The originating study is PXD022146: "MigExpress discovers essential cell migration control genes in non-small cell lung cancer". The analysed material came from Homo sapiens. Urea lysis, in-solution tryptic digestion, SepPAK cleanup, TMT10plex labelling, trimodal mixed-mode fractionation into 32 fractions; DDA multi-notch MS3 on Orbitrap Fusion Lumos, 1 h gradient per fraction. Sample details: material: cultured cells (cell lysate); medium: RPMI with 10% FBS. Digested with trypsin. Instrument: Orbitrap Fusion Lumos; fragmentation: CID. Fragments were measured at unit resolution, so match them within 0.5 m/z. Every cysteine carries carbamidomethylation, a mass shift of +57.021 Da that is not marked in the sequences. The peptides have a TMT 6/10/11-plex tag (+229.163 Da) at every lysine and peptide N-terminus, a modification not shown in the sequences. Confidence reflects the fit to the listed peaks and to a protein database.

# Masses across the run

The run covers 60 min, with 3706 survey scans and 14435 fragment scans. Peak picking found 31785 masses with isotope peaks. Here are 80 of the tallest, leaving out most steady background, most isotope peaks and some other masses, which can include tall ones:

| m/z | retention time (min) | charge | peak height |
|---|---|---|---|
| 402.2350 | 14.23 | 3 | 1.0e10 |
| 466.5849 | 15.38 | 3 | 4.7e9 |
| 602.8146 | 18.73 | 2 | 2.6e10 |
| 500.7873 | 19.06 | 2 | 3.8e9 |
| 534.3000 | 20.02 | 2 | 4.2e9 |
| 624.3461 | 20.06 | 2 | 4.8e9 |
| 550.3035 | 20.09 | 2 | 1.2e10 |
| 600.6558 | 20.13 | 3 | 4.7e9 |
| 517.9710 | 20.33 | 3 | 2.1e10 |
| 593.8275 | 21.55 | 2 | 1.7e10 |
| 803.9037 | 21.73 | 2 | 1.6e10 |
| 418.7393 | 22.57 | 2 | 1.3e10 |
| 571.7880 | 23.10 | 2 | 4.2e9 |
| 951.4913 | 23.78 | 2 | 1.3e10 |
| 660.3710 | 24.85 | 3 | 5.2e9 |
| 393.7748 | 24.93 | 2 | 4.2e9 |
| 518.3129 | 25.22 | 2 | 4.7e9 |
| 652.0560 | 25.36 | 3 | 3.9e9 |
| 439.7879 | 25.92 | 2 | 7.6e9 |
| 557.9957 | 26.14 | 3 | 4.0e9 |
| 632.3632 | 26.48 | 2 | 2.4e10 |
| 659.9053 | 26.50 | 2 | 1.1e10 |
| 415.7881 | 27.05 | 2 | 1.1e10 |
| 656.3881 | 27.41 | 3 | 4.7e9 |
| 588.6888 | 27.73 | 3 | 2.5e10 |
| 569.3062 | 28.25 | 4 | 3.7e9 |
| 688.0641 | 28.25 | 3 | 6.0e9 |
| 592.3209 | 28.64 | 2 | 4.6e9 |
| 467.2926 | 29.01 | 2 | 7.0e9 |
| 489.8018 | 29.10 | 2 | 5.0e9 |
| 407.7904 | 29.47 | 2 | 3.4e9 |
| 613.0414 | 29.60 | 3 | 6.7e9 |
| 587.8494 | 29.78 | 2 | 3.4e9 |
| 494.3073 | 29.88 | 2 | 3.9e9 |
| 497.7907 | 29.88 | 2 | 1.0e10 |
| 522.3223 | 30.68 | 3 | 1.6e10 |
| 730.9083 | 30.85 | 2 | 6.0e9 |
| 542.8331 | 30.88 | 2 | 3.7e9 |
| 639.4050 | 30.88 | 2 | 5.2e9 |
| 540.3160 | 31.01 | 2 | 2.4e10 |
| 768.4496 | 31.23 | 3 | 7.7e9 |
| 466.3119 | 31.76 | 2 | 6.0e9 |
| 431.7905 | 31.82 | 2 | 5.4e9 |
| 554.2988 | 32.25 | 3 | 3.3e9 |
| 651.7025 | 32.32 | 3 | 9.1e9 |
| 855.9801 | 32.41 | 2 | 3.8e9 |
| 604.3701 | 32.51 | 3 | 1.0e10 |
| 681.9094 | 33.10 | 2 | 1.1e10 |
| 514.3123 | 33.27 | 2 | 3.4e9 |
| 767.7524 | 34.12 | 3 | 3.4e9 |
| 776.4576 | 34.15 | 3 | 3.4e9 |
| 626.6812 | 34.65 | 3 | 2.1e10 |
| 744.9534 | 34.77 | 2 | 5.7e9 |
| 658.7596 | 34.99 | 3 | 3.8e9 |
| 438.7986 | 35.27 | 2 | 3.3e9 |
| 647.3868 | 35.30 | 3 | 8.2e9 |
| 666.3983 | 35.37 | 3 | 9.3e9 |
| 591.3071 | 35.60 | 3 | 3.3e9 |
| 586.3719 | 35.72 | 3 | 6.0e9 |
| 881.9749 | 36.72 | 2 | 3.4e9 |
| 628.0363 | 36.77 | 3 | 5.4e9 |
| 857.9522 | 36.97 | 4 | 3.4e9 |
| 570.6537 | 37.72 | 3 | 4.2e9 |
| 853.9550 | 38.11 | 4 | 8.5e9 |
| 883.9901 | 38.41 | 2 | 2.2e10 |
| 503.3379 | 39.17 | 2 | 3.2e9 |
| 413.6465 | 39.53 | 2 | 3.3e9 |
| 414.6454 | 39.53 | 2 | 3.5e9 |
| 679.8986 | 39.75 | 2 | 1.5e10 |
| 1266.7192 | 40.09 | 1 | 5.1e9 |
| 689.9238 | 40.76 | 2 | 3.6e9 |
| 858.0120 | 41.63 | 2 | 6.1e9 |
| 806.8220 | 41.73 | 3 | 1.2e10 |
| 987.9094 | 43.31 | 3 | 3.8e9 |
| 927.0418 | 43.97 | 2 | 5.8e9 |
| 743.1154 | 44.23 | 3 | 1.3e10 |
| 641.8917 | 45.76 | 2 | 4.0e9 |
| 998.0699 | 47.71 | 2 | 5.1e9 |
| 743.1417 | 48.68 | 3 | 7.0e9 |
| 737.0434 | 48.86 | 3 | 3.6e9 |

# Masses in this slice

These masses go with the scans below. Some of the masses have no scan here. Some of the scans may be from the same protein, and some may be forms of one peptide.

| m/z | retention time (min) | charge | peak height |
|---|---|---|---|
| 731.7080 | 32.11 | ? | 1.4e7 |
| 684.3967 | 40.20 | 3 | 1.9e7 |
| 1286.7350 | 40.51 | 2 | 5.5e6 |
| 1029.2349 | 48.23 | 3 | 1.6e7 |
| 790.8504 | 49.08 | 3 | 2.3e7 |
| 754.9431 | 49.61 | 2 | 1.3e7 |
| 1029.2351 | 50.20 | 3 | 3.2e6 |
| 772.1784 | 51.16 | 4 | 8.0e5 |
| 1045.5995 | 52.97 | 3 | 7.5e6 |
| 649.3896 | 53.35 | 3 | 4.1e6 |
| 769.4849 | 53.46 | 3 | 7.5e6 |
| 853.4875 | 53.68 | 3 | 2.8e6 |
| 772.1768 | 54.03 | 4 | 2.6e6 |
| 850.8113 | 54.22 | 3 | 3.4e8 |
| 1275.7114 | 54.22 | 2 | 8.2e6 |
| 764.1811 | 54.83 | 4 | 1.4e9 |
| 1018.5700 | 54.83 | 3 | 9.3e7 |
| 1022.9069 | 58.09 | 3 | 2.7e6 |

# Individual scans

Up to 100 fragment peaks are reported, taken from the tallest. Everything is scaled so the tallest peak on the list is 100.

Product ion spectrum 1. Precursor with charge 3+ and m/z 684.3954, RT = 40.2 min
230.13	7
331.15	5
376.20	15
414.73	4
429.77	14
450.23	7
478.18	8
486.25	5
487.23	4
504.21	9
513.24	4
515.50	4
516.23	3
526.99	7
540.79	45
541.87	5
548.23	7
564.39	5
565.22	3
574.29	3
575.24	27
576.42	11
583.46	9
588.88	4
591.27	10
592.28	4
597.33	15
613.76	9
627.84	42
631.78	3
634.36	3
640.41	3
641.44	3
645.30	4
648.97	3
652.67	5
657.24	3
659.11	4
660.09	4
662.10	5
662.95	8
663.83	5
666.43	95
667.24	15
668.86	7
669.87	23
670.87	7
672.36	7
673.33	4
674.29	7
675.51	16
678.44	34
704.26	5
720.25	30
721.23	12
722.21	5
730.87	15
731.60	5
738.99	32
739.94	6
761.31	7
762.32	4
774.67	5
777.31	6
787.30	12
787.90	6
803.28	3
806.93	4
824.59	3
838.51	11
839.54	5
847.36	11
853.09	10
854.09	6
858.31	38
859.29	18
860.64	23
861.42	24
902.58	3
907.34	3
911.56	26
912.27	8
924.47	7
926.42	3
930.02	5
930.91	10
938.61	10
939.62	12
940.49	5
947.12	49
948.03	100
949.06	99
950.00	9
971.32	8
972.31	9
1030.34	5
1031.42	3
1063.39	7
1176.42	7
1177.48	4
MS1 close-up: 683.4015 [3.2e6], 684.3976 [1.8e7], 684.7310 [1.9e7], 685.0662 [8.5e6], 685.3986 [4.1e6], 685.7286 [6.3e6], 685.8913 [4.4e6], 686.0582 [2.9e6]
Annotated peaks:
b1: 331.15
y1: 376.20
y6(2+): 429.77
a2: 450.23
b2: 478.18
y2: 504.21
b7(2+): 540.79
y8(2+): 564.39
y3: 575.24
y3 M+1: 576.42
b3: 591.27
b3 M+1: 592.28
b8(2+): 597.33
y10(2+): 666.43
b10(2+): 674.29
prec-18(3+): 678.44
y4: 704.26
b4: 720.25
b4 M+1: 721.23
y11(2+): 730.87
b11(2+): 738.99
y5: 761.31
y5 M+1: 762.32
b5: 777.31
y12(2+): 787.30
b13(2+): 838.51
y6: 858.31
y6 M+1: 859.29
y13(2+): 861.42
b6: 924.47
y7: 971.32
Proposed sequence: TFLEGFRLPGEAQK
Confidence: confident
From: Brefeldin A-inhibited guanine nucleotide-exchange protein 2 (ARFGEF2, Q9Y6D5)

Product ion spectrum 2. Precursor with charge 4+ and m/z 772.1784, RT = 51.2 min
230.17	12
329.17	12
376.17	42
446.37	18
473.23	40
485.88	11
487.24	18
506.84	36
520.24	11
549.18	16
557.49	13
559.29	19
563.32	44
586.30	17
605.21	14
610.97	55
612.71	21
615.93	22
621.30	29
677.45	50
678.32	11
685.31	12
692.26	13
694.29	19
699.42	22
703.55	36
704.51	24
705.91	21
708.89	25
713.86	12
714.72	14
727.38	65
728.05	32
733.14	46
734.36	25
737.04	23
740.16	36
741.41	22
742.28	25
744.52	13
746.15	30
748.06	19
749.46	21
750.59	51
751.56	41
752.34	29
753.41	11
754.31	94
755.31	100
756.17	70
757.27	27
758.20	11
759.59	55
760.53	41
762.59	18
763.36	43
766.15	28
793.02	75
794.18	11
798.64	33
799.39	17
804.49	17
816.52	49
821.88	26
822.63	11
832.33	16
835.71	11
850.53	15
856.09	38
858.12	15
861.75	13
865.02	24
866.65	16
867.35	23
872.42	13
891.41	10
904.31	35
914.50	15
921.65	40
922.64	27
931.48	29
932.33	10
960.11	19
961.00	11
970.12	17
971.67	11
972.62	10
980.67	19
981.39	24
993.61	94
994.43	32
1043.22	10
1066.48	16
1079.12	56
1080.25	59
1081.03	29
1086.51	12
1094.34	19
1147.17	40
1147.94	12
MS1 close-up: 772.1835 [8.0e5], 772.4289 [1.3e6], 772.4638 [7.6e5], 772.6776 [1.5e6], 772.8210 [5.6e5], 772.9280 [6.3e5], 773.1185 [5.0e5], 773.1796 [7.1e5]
Annotated peaks:
b1: 329.17
y1: 376.17
b7(2+): 506.84
b8(2+): 563.32
y3: 605.21
b10(2+): 677.45
b4: 694.29
b11(2+): 705.91
b12(2+): 762.59
b23(3+): 904.31
y15(2+): 931.48
Proposed sequence: VIHDNFGIVEGLM[+31.9898]TTVHAITATQK
Confidence: tentative
From: Glyceraldehyde-3-phosphate dehydrogenase (GAPDH, P04406), if the peptide is right

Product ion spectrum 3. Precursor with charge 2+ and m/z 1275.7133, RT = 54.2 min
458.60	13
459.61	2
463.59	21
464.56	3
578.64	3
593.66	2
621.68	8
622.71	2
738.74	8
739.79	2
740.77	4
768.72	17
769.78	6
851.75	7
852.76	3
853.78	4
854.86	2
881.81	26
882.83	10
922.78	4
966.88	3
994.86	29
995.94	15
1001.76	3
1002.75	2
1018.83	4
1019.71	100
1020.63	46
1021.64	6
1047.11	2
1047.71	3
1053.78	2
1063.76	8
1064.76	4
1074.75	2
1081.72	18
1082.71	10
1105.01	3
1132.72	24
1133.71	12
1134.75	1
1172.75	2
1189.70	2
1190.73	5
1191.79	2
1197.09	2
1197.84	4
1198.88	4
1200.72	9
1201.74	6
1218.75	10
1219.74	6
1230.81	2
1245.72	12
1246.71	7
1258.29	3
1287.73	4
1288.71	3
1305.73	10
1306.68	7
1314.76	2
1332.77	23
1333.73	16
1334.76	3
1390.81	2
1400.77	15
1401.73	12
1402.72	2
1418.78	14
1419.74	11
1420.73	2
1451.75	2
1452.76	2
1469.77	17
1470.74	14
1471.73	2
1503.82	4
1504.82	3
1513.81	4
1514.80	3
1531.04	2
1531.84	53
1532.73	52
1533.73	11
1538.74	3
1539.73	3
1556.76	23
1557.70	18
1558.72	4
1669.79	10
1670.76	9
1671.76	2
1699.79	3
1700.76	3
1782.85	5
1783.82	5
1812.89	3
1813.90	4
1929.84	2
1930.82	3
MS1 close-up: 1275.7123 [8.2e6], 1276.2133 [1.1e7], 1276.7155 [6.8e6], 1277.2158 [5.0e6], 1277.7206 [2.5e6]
Annotated peaks:
b2: 458.60
b2 M+1: 459.61
y2: 463.59
y2 M+1: 464.56
y4: 738.74
y4 M+1: 739.79
b4: 768.72
b4 M+1: 769.78
y5: 851.75
y5 M+1: 852.76
b5: 881.81
b5 M+1: 882.83
y6: 922.78
b6: 994.86
b6 M+1: 995.94
y7-18: 1001.76
y7: 1019.71
y7 M+1: 1020.63
b7-18: 1063.76
b7-18 M+1: 1064.76
b7: 1081.72
b7 M+1: 1082.71
y8: 1132.72
y8 M+1: 1133.71
a8: 1190.73
b8-18: 1200.72
b8-18 M+1: 1201.74
b8: 1218.75
b8 M+1: 1219.74
y9: 1245.72
y9 M+1: 1246.71
b9-18: 1287.73
b9-18 M+1: 1288.71
b9: 1305.73
b9 M+1: 1306.68
y10: 1332.77
y10 M+1: 1333.73
b10-18: 1400.77
b10-18 M+1: 1401.73
b10: 1418.78
b10 M+1: 1419.74
y11: 1469.77
y11 M+1: 1470.74
b11: 1531.84
b11 M+1: 1532.73
y12: 1556.76
y12 M+1: 1557.70
y13: 1669.79
y13 M+1: 1670.76
Proposed sequence: LDYFLLSHSLLPALCDSK
Confidence: confident
From: DNA repair nuclease/redox regulator APEX1 (APEX1, P27695)

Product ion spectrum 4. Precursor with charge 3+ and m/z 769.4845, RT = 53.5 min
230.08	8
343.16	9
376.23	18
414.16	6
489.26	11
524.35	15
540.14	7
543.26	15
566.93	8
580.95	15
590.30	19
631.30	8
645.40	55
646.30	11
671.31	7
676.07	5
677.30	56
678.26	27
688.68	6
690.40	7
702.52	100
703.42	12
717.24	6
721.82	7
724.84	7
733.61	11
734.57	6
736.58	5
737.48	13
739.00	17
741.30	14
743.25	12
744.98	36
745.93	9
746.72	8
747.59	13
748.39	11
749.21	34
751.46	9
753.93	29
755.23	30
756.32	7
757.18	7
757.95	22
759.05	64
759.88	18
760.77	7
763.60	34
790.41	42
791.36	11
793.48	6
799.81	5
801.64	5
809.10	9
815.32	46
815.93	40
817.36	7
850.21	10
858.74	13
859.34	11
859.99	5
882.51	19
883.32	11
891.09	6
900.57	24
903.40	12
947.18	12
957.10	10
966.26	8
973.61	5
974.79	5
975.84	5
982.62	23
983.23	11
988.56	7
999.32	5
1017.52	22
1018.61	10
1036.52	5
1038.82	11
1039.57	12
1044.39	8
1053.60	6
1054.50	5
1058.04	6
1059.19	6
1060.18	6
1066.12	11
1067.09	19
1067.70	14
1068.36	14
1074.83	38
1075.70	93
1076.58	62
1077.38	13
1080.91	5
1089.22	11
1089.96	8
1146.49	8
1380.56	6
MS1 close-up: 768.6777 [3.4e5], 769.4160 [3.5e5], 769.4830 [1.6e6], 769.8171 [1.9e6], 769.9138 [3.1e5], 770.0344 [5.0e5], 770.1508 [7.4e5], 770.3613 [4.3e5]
Annotated peaks:
b1: 343.16
y1: 376.23
b2: 414.16
y2: 489.26
b5(2+): 524.35
b3: 543.26
b6(2+): 580.95
y3: 590.30
b7(2+): 645.40
y4: 677.30
y4 M+1: 678.26
b4: 690.40
b8(2+): 702.52
b9(2+): 759.05
prec-18(3+): 763.60
y5: 790.41
y5 M+1: 791.36
y10(2+): 809.10
b10(2+): 815.32
y11(2+): 882.51
b12-18(2+): 900.57
y6: 903.40
y12(2+): 947.18
b13-18(2+): 957.10
b13(2+): 966.26
y13-18(2+): 973.61
y13(2+): 982.62
y7: 1017.52
y7 M+1: 1018.61
y8: 1146.49
Proposed sequence: LAEFKLENIISTLK
Confidence: confident
From: Intermembrane lipid transfer protein VPS13A (VPS13A, Q96RL7)

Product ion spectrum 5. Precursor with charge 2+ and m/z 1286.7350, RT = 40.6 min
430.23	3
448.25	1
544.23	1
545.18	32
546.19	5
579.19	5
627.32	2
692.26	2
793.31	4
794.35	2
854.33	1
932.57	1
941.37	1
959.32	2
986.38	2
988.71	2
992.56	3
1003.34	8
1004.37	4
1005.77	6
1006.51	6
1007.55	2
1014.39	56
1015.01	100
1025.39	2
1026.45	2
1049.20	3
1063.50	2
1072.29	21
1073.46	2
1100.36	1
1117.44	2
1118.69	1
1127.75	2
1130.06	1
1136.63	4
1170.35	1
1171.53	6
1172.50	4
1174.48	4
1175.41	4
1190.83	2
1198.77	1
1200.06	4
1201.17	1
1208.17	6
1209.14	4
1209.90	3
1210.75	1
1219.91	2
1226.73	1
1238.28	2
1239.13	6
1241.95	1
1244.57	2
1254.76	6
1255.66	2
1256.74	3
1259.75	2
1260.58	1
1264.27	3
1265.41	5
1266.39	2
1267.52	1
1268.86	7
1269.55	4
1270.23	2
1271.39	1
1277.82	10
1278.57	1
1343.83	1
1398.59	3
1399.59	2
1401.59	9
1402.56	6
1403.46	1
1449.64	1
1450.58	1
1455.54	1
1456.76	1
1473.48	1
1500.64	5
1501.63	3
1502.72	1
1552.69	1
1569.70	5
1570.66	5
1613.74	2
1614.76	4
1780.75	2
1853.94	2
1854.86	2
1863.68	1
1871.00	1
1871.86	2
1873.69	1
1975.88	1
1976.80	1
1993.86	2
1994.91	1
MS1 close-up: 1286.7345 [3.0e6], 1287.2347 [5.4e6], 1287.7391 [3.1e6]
Annotated peaks:
b2: 430.23
b3: 545.18
b3 M+1: 546.19
y4: 579.19
y6: 793.31
y6 M+1: 794.35
b5: 959.32
y8-17: 986.38
y8: 1003.34
y8 M+1: 1004.37
y16(2+): 1015.01
y17(2+) or b6: 1072.29
y9: 1117.44
y18(2+): 1136.63
b7: 1171.53
b7 M+1: 1172.50
y10: 1174.48
y10 M+1: 1175.41
a8: 1256.74
prec-18(2+): 1277.82
b9: 1398.59
b9 M+1: 1399.59
y12: 1401.59
y12 M+1: 1402.56
y13: 1500.64
y13 M+1: 1501.63
b11: 1569.70
b11 M+1: 1570.66
y14: 1613.74
Proposed sequence: AEN[+0.9840]GKLVINGNPITIFQER
Confidence: confident
From: Glyceraldehyde-3-phosphate dehydrogenase (GAPDH, P04406)

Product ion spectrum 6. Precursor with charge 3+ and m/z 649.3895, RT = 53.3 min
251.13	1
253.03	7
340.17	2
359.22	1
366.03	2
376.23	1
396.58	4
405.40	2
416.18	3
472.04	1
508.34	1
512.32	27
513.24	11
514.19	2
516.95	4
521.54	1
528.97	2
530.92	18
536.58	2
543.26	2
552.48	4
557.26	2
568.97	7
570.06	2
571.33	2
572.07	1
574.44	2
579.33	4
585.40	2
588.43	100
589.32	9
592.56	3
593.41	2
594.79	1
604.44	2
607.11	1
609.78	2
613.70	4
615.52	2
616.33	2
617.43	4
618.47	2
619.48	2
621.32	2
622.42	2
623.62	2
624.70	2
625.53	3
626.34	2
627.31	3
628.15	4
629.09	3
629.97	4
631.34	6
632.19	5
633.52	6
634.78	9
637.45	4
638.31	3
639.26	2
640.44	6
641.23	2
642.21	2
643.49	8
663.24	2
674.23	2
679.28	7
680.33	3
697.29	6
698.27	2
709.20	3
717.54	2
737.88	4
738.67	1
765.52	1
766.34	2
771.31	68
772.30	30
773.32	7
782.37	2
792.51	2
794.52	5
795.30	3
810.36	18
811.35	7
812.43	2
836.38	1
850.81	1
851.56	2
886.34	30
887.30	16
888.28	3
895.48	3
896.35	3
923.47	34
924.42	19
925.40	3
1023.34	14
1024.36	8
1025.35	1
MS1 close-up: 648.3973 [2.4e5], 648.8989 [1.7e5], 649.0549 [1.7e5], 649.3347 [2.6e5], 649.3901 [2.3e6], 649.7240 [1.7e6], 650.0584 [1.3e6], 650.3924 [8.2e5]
Annotated peaks:
y9(2+): 512.32
b8(2+): 530.92
y5: 543.26
b9(2+): 588.43
b5-18: 679.28
b5-18 M+1: 680.33
b5: 697.29
b5 M+1: 698.27
b12(2+): 737.88
y7: 771.31
y7 M+1: 772.30
b6: 810.36
b6 M+1: 811.35
y8: 886.34
y8 M+1: 887.30
b7: 923.47
b7 M+1: 924.42
y9: 1023.34
y9 M+1: 1024.36
Proposed sequence: GLLPSLLHDPMALLAR
Confidence: confident
From: AP-5 complex subunit beta-1 (AP5B1, Q2VPB7)

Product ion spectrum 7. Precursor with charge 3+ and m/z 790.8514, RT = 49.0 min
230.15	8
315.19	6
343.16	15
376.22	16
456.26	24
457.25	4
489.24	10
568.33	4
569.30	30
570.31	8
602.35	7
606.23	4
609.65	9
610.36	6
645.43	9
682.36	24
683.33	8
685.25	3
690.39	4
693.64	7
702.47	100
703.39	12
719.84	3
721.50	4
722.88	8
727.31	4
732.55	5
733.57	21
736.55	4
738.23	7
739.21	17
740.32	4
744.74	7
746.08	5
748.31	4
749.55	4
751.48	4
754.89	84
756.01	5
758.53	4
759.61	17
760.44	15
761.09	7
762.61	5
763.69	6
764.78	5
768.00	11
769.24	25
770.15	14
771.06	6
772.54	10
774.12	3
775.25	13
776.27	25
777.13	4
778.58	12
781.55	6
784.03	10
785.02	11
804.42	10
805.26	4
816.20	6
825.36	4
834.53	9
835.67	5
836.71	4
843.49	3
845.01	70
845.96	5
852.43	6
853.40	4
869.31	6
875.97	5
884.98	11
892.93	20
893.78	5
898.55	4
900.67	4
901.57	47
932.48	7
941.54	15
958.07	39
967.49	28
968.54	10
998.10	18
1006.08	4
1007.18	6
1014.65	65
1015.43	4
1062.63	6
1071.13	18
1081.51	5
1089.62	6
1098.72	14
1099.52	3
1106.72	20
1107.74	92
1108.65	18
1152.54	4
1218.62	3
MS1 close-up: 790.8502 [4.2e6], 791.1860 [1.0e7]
Annotated peaks:
a1: 315.19
b1: 343.16
y1: 376.22
b2: 456.26
b2 M+1: 457.25
y2: 489.24
b3: 569.30
b3 M+1: 570.31
y3: 602.35
y8(2+): 645.43
b4: 682.36
b4 M+1: 683.33
y9(2+): 702.47
y4: 703.39
b11(2+): 784.03
prec-18(3+): 785.02
y5: 804.42
y5 M+1: 805.26
b12(2+) or b6-18: 834.53
y12(2+): 845.01
b6: 852.43
b6 M+1: 853.40
b13(2+): 884.98
y13(2+): 901.57
b14(2+): 941.54
y14(2+): 958.07
b7: 967.49
b7 M+1: 968.54
b15(2+): 998.10
y15(2+): 1014.65
b8: 1081.51
b9: 1152.54
y7: 1218.62
Proposed sequence: ILLLGLDNAGKTTLLK
Confidence: confident
From: ADP-ribosylation factor-like protein 3 (ARL3, P36405)

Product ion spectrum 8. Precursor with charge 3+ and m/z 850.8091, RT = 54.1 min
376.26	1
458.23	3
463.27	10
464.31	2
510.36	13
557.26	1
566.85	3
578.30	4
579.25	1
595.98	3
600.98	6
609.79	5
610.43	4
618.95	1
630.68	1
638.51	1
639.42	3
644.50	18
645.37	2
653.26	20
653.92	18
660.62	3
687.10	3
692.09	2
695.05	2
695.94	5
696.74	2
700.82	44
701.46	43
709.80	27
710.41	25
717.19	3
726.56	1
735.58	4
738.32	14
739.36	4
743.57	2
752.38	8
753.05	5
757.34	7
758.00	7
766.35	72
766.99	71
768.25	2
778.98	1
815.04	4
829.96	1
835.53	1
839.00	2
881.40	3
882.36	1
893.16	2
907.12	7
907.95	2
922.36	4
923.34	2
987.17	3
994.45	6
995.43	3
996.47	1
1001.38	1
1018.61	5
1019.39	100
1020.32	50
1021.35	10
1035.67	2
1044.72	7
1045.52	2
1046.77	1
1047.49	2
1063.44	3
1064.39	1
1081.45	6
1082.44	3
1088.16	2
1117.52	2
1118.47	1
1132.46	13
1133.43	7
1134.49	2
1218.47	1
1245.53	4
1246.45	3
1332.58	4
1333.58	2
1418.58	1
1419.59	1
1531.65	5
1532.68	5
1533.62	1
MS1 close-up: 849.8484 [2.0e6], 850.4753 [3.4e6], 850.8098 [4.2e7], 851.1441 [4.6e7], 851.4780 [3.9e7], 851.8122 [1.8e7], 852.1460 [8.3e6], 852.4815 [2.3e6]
Same neutral mass as scan 3, in a different charge state and at about the same time. The peaks in common include scan 3's b11, y2, y4, y6, y7, y8, y9 and y10.
Annotated peaks:
b2: 458.23
y2: 463.27
y2 M+1: 464.31
y7(2+): 510.36
y8(2+): 566.85
y3: 578.30
y3 M+1: 579.25
b8(2+): 609.79
b9-18(2+): 644.50
b9(2+): 653.26
b10-18(2+): 700.82
b10(2+): 709.80
y4: 738.32
y4 M+1: 739.36
b11-18(2+): 757.34
b11(2+): 766.35
b4: 768.25
b12(2+): 815.04
b5: 881.40
b5 M+1: 882.36
b14(2+): 907.12
y6: 922.36
y6 M+1: 923.34
b6: 994.45
b6 M+1: 995.43
y7: 1019.39
y7 M+1: 1020.32
b7-18: 1063.44
b7-18 M+1: 1064.39
b7: 1081.45
b7 M+1: 1082.44
b17(2+): 1088.16
y8: 1132.46
y8 M+1: 1133.43
y9: 1245.53
y9 M+1: 1246.45
y10: 1332.58
y10 M+1: 1333.58
b11: 1531.65
b11 M+1: 1532.68
Proposed sequence: LDYFLLSHSLLPALCDSK
Confidence: confident
From: DNA repair nuclease/redox regulator APEX1 (APEX1, P27695)

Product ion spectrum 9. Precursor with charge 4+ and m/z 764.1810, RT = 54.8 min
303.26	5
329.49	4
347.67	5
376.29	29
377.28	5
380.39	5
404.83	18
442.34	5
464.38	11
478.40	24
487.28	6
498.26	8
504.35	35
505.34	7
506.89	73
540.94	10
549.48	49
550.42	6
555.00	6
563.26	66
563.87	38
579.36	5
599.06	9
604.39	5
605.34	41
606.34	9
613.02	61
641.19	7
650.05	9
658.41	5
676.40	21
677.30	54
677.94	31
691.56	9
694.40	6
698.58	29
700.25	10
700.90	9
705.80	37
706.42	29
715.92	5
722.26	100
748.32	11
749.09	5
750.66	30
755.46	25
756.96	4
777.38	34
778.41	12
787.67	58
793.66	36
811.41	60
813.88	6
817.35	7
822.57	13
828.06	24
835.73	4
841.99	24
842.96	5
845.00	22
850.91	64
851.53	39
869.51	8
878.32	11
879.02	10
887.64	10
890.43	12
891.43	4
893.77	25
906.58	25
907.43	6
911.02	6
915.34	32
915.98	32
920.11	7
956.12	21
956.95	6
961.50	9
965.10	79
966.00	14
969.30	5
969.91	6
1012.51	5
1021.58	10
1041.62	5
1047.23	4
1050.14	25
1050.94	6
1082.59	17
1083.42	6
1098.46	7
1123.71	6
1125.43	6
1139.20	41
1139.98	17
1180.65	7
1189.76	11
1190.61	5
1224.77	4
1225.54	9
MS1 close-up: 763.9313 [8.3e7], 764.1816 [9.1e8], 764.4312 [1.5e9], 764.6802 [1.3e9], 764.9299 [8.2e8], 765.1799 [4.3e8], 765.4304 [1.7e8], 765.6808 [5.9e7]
Annotated peaks:
y1: 376.29
y1 M+1: 377.28
b5(2+): 404.83
b2: 442.34
b6(2+): 478.40
y2-17: 487.28
y2: 504.35
y2 M+1: 505.34
b7(2+): 506.89
b8(2+): 563.26
b3: 579.36
y3: 605.34
y3 M+1: 606.34
b9(2+): 613.02
y10(2+): 650.05
y4-18: 658.41
y4: 676.40
b10(2+): 677.30
b4: 694.40
b17(3+): 698.58
b11(2+): 705.80
b18(3+): 722.26
y5: 777.38
y5 M+1: 778.41
y20(3+): 787.67
b20(3+): 793.66
y13(2+): 822.57
b13(2+): 828.06
y14(2+) or b22(3+): 850.91
b14(2+): 878.32
y6: 890.43
y6 M+1: 891.43
b23(3+): 893.77
y15(2+): 915.98
y7: 961.50
y16(2+): 965.10
b7: 1012.51
y17(2+): 1021.58
b17(2+): 1047.23
y18(2+): 1050.14
b18(2+): 1082.59
y19(2+): 1123.71
b19(2+): 1139.20
b20(2+): 1189.76
b9: 1224.77
b21(2+): 1225.54
Proposed sequence: VIHDNFGIVEGLMTTVHAITATQK
Confidence: confident
From: Glyceraldehyde-3-phosphate dehydrogenase (GAPDH, P04406)

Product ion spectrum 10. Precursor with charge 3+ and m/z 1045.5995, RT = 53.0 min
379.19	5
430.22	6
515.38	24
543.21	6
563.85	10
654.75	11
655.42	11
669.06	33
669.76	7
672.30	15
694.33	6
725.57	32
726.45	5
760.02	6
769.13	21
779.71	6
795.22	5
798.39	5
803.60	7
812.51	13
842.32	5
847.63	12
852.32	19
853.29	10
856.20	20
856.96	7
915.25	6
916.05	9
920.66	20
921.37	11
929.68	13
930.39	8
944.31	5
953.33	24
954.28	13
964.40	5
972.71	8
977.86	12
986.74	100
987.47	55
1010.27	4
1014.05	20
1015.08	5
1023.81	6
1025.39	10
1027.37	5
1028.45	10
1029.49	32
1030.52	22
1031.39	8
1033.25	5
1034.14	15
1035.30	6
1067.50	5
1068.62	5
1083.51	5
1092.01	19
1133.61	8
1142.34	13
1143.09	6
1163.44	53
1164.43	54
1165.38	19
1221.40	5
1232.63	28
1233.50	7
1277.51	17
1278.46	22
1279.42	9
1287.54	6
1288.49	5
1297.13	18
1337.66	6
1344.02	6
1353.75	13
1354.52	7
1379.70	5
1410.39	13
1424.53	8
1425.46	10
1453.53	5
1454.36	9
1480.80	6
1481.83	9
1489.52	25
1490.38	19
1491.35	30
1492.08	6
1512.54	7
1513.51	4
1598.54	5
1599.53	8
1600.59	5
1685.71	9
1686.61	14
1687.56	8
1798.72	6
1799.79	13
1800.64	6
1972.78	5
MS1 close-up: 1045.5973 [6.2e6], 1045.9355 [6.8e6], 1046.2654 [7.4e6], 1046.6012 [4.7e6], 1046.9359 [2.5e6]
Annotated peaks:
y3: 379.19
b2: 430.22
b5(2+): 515.38
b3: 543.21
b6(2+): 563.85
b8(2+): 669.06
b4: 672.30
y6: 694.33
b9(2+): 725.57
b10(2+): 769.13
y7: 795.22
b11(2+): 812.51
y8: 852.32
y8 M+1: 853.29
b12(2+): 856.20
b13-18(2+): 920.66
b13(2+): 929.68
y9: 953.33
y9 M+1: 954.28
b14(2+): 986.74
b5: 1029.49
b5 M+1: 1030.52
b16(2+): 1092.01
b17(2+): 1142.34
y11: 1163.44
y21(2+): 1232.63
y12: 1277.51
y22-18(2+): 1287.54
y22(2+): 1297.13
y23(2+): 1353.75
y13: 1424.53
b24(2+): 1480.80
y15: 1598.54
y16: 1685.71
y17: 1798.72
Proposed sequence: SLIEKPPILSSSFNPITGTMLAGFR
Confidence: confident
From: Mediator of RNA polymerase II transcription subunit 19 (MED19, A0JLT2)

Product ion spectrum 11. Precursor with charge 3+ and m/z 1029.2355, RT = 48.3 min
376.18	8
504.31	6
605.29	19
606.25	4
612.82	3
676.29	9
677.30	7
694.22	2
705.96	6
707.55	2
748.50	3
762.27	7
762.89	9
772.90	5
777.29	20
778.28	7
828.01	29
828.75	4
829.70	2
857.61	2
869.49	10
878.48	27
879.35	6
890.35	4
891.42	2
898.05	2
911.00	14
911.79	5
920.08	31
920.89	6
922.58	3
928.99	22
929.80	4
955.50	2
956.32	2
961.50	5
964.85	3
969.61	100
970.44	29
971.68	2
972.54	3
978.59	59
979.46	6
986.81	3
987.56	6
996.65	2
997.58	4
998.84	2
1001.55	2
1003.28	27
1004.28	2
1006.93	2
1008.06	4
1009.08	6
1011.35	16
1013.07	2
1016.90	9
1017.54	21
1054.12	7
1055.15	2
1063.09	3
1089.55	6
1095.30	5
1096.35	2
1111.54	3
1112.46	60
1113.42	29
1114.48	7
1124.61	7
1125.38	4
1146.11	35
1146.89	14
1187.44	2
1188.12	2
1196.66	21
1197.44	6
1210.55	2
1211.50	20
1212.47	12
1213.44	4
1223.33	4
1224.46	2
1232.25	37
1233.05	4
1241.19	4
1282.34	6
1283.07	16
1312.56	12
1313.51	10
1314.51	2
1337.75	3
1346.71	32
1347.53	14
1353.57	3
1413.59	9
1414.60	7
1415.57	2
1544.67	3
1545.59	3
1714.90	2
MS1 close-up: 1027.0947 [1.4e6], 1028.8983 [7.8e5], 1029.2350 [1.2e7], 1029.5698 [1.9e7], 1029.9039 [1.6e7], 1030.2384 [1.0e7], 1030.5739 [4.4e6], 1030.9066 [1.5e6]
Compared with scan 9, this peptide measures about 31.99 Da heavier. Recurring here: scan 9's y1, y2, y3, y4, y5 and y7. Shifted by that mass, divided by the ion's charge: scan 9's b17(2+) to 1063.09, b21(2+) to 1241.19.
Annotated peaks:
y1: 376.18
y2: 504.31
y3: 605.29
y3 M+1: 606.25
y4: 676.29
b12(2+): 762.89
y5: 777.29
y5 M+1: 778.28
b21(3+): 828.01
y23(3+): 920.08
b6: 955.50
y7: 961.50
b17(2+): 1063.09
b19-18(2+): 1146.11
b21-18(2+): 1232.25
b21(2+): 1241.19
b22-18(2+) or b22-17(2+): 1283.07
b23-18(2+): 1346.71
Proposed sequence: VIHDNFGIVEGLM[+15.9949]TTVH[+15.9949]AITATQK
Confidence: fairly confident
From: Glyceraldehyde-3-phosphate dehydrogenase (GAPDH, P04406)

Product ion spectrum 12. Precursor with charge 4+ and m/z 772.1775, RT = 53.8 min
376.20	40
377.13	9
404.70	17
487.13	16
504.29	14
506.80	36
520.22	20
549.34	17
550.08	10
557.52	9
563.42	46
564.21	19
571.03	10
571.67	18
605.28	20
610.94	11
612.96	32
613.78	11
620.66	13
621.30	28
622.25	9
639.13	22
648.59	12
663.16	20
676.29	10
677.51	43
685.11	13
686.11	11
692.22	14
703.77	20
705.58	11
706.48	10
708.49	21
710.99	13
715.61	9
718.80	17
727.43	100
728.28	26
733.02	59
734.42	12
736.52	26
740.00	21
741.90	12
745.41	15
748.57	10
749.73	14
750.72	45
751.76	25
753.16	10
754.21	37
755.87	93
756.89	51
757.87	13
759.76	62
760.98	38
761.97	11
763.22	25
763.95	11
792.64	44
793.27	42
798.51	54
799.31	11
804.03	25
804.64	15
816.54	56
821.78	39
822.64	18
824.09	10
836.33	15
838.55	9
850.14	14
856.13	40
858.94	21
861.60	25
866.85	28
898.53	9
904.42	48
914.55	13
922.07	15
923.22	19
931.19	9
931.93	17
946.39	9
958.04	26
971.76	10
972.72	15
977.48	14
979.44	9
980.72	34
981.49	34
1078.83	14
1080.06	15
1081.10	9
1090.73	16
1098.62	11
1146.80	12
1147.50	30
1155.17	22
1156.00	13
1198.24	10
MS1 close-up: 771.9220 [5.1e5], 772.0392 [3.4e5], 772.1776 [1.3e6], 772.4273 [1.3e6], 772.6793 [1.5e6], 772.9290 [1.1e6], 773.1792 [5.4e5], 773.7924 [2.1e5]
Annotated peaks: no assignments
Proposed sequence: none found

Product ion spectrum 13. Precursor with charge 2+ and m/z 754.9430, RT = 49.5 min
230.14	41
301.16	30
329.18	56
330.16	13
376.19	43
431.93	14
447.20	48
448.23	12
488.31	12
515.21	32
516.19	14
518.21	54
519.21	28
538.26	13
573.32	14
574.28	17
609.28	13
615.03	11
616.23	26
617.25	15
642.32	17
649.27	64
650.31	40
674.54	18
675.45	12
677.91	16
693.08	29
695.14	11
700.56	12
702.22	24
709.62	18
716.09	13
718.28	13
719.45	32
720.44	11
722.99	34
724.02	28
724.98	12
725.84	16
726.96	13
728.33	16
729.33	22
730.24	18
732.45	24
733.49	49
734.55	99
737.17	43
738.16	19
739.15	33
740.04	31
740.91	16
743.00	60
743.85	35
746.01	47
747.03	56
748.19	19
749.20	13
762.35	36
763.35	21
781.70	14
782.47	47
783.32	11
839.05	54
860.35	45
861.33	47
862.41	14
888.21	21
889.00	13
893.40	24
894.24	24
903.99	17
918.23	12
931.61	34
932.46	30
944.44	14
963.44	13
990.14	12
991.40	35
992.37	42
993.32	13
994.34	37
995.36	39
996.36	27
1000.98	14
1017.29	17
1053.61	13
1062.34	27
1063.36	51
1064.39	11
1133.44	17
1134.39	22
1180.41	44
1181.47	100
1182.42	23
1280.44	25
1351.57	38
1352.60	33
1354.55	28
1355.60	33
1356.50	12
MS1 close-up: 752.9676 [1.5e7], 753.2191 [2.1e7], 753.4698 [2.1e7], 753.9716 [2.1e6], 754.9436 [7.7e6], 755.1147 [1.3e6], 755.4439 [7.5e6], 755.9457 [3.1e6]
Annotated peaks:
a1: 301.16
b1: 329.18
y1: 376.19
y2: 447.20
y2 M+1: 448.23
b2: 515.21
b2 M+1: 516.19
y3: 518.21
b3: 616.23
y4: 649.27
b4-18: 729.33
prec-18(2+): 746.01
y5: 762.35
y5 M+1: 763.35
b5: 860.35
y6: 893.40
a6: 963.44
b6: 991.40
y7: 994.34
b8: 1133.44
y8: 1180.41
Proposed sequence: VWTMLMAAK
Confidence: confident
From: Kinesin-like protein KIF3A (KIF3A, Q9Y496)

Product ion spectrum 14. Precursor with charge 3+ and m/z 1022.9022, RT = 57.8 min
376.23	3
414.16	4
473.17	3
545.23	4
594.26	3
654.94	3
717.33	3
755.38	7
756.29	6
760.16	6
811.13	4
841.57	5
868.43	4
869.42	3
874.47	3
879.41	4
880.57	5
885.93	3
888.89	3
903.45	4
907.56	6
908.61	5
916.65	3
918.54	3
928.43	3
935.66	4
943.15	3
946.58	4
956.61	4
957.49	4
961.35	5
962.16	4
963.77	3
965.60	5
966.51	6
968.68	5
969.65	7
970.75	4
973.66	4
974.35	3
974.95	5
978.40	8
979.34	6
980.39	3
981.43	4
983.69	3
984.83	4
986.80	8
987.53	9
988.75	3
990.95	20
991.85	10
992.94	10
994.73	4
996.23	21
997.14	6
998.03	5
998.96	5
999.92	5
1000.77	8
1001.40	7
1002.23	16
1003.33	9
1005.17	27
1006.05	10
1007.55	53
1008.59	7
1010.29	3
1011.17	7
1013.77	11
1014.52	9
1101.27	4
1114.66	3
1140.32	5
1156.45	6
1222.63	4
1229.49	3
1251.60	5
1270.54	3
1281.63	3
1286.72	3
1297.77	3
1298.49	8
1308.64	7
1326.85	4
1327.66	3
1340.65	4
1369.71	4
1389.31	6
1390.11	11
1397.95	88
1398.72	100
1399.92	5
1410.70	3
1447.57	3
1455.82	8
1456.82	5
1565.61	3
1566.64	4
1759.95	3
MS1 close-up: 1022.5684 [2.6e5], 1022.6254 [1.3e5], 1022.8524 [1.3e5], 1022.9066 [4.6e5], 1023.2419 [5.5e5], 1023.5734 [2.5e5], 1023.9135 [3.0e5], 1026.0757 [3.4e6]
Annotated peaks:
b2: 414.16
b5: 755.38
b7: 973.66
y6: 987.53
b10: 1286.72
y8: 1297.77
y21(2+): 1326.85
b21(2+): 1397.95
y9: 1410.70
Proposed sequence: AIIVEFAQQGLNAALFYENKDPR at M+1
Confidence: leaning
Could also be: AIIVEFAQQGLN[+0.9840]AALFYENKDPR (doubtful)
Deamidation and a 13C precursor both add about 1 Da.
From: Eukaryotic translation initiation factor 5B (EIF5B, O60841)

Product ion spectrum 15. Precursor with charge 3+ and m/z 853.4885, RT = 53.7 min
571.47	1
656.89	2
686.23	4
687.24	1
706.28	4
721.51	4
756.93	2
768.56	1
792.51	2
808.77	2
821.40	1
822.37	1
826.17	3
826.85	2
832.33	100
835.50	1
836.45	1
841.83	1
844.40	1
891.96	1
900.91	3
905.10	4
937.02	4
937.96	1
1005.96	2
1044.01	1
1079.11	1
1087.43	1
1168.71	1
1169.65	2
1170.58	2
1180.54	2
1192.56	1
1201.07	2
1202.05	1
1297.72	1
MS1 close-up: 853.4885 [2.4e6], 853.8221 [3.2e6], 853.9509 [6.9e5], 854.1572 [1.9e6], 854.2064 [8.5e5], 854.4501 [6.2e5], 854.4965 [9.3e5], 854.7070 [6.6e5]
Annotated peaks:
b5: 686.23
b5 M+1: 687.24
b10(2+): 721.51
b11(2+): 756.93
b12(2+): 792.51
y15(2+): 937.02
Proposed sequence: GVNADKVGIEAAEM[+15.9949]LLANLR
Confidence: fairly confident
From: RNA 3'-terminal phosphate cyclase (RTCA, O00442)

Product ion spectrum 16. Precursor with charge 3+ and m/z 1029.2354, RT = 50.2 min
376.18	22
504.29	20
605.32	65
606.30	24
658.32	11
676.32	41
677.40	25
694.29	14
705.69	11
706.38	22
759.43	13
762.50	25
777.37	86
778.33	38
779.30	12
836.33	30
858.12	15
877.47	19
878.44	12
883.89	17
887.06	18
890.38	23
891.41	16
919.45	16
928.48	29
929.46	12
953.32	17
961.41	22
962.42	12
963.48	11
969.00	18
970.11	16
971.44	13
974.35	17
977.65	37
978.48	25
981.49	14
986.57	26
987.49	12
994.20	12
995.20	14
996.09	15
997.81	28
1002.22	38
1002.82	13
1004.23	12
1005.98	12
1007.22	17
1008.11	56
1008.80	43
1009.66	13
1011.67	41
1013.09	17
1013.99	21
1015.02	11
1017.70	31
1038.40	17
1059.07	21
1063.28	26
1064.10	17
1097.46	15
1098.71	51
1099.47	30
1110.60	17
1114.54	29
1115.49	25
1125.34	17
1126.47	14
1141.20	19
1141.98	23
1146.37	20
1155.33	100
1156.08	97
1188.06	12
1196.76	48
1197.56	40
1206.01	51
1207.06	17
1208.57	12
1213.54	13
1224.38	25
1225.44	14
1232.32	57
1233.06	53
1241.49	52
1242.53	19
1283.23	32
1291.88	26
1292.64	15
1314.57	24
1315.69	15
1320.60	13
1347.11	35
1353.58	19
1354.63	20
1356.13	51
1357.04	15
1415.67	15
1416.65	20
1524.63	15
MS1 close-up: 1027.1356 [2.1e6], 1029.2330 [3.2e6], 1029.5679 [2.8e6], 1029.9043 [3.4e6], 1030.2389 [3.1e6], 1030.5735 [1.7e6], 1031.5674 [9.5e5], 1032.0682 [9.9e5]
The same precursor as scan 11, but 2 min later. The peaks in common include that scan's b17(2+), b21(2+), y1, y2, y3, y4, y5 and y7.
Annotated peaks:
y1: 376.18
y2: 504.29
y3: 605.32
y3 M+1: 606.30
y4: 676.32
b4: 694.29
y5-18: 759.43
b12(2+): 762.50
y5: 777.37
y5 M+1: 778.33
y6: 890.38
y6 M+1: 891.41
y7: 961.41
y7 M+1: 962.42
b16-18(2+): 977.65
b16(2+): 986.57
b17(2+): 1063.28
b18(2+): 1098.71
y8: 1114.54
y8 M+1: 1115.49
b19(2+): 1155.33
y20(2+): 1196.76
b20(2+): 1206.01
y9: 1213.54
b21-18(2+): 1232.32
b21(2+): 1241.49
b22(2+): 1291.88
y10: 1314.57
y10 M+1: 1315.69
b10: 1353.58
b10 M+1: 1354.63
b23(2+): 1356.13
y11: 1415.67
Proposed sequence: VIHDNFGIVEGLM[+15.9949]TTVH[+15.9949]AITATQK
Confidence: fairly confident
From: Glyceraldehyde-3-phosphate dehydrogenase (GAPDH, P04406)

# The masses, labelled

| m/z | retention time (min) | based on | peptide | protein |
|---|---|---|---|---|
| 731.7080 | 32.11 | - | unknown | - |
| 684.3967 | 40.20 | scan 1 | TFLEGFRLPGEAQK | ARFGEF2 |
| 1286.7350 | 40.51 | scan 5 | AEN[+0.9840]GKLVINGNPITIFQER | GAPDH |
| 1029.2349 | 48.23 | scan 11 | VIHDNFGIVEGLM[+15.9949]TTVH[+15.9949]AITATQK | GAPDH |
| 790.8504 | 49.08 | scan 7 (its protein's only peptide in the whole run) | ILLLGLDNAGKTTLLK | ARL3 (rests on one peptide) |
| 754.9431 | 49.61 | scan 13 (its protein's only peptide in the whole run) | VWTMLMAAK | KIF3A (rests on one peptide) |
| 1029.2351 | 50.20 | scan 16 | VIHDNFGIVEGLM[+15.9949]TTVH[+15.9949]AITATQK | GAPDH |
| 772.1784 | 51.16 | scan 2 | VIHDNFGIVEGLM[+31.9898]TTVHAITATQK (uncertain) | GAPDH, if the peptide is right |
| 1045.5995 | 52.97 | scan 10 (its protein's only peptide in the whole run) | SLIEKPPILSSSFNPITGTMLAGFR | MED19 (rests on one peptide) |
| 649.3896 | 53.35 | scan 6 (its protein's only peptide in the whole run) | GLLPSLLHDPMALLAR | AP5B1 (rests on one peptide) |
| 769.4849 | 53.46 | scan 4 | LAEFKLENIISTLK | VPS13A |
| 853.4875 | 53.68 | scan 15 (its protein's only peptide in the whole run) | GVNADKVGIEAAEM[+15.9949]LLANLR | RTCA (rests on one peptide) |
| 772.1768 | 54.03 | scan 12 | unknown | - |
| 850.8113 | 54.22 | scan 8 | LDYFLLSHSLLPALCDSK | APEX1 |
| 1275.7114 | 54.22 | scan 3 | LDYFLLSHSLLPALCDSK | APEX1 |
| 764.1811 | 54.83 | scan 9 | VIHDNFGIVEGLMTTVHAITATQK | GAPDH |
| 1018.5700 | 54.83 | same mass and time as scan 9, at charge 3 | VIHDNFGIVEGLMTTVHAITATQK | GAPDH |
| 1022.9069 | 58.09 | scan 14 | AIIVEFAQQGLNAALFYENKDPR at M+1 (uncertain) | EIF5B |

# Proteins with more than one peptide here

- Scans 5, 9, 11 and 16: 2 peptides of Glyceraldehyde-3-phosphate dehydrogenase (GAPDH, P04406). These scans cover residues 62-80 and 163-186 of its 335 residues. Scan 2 may belong here too.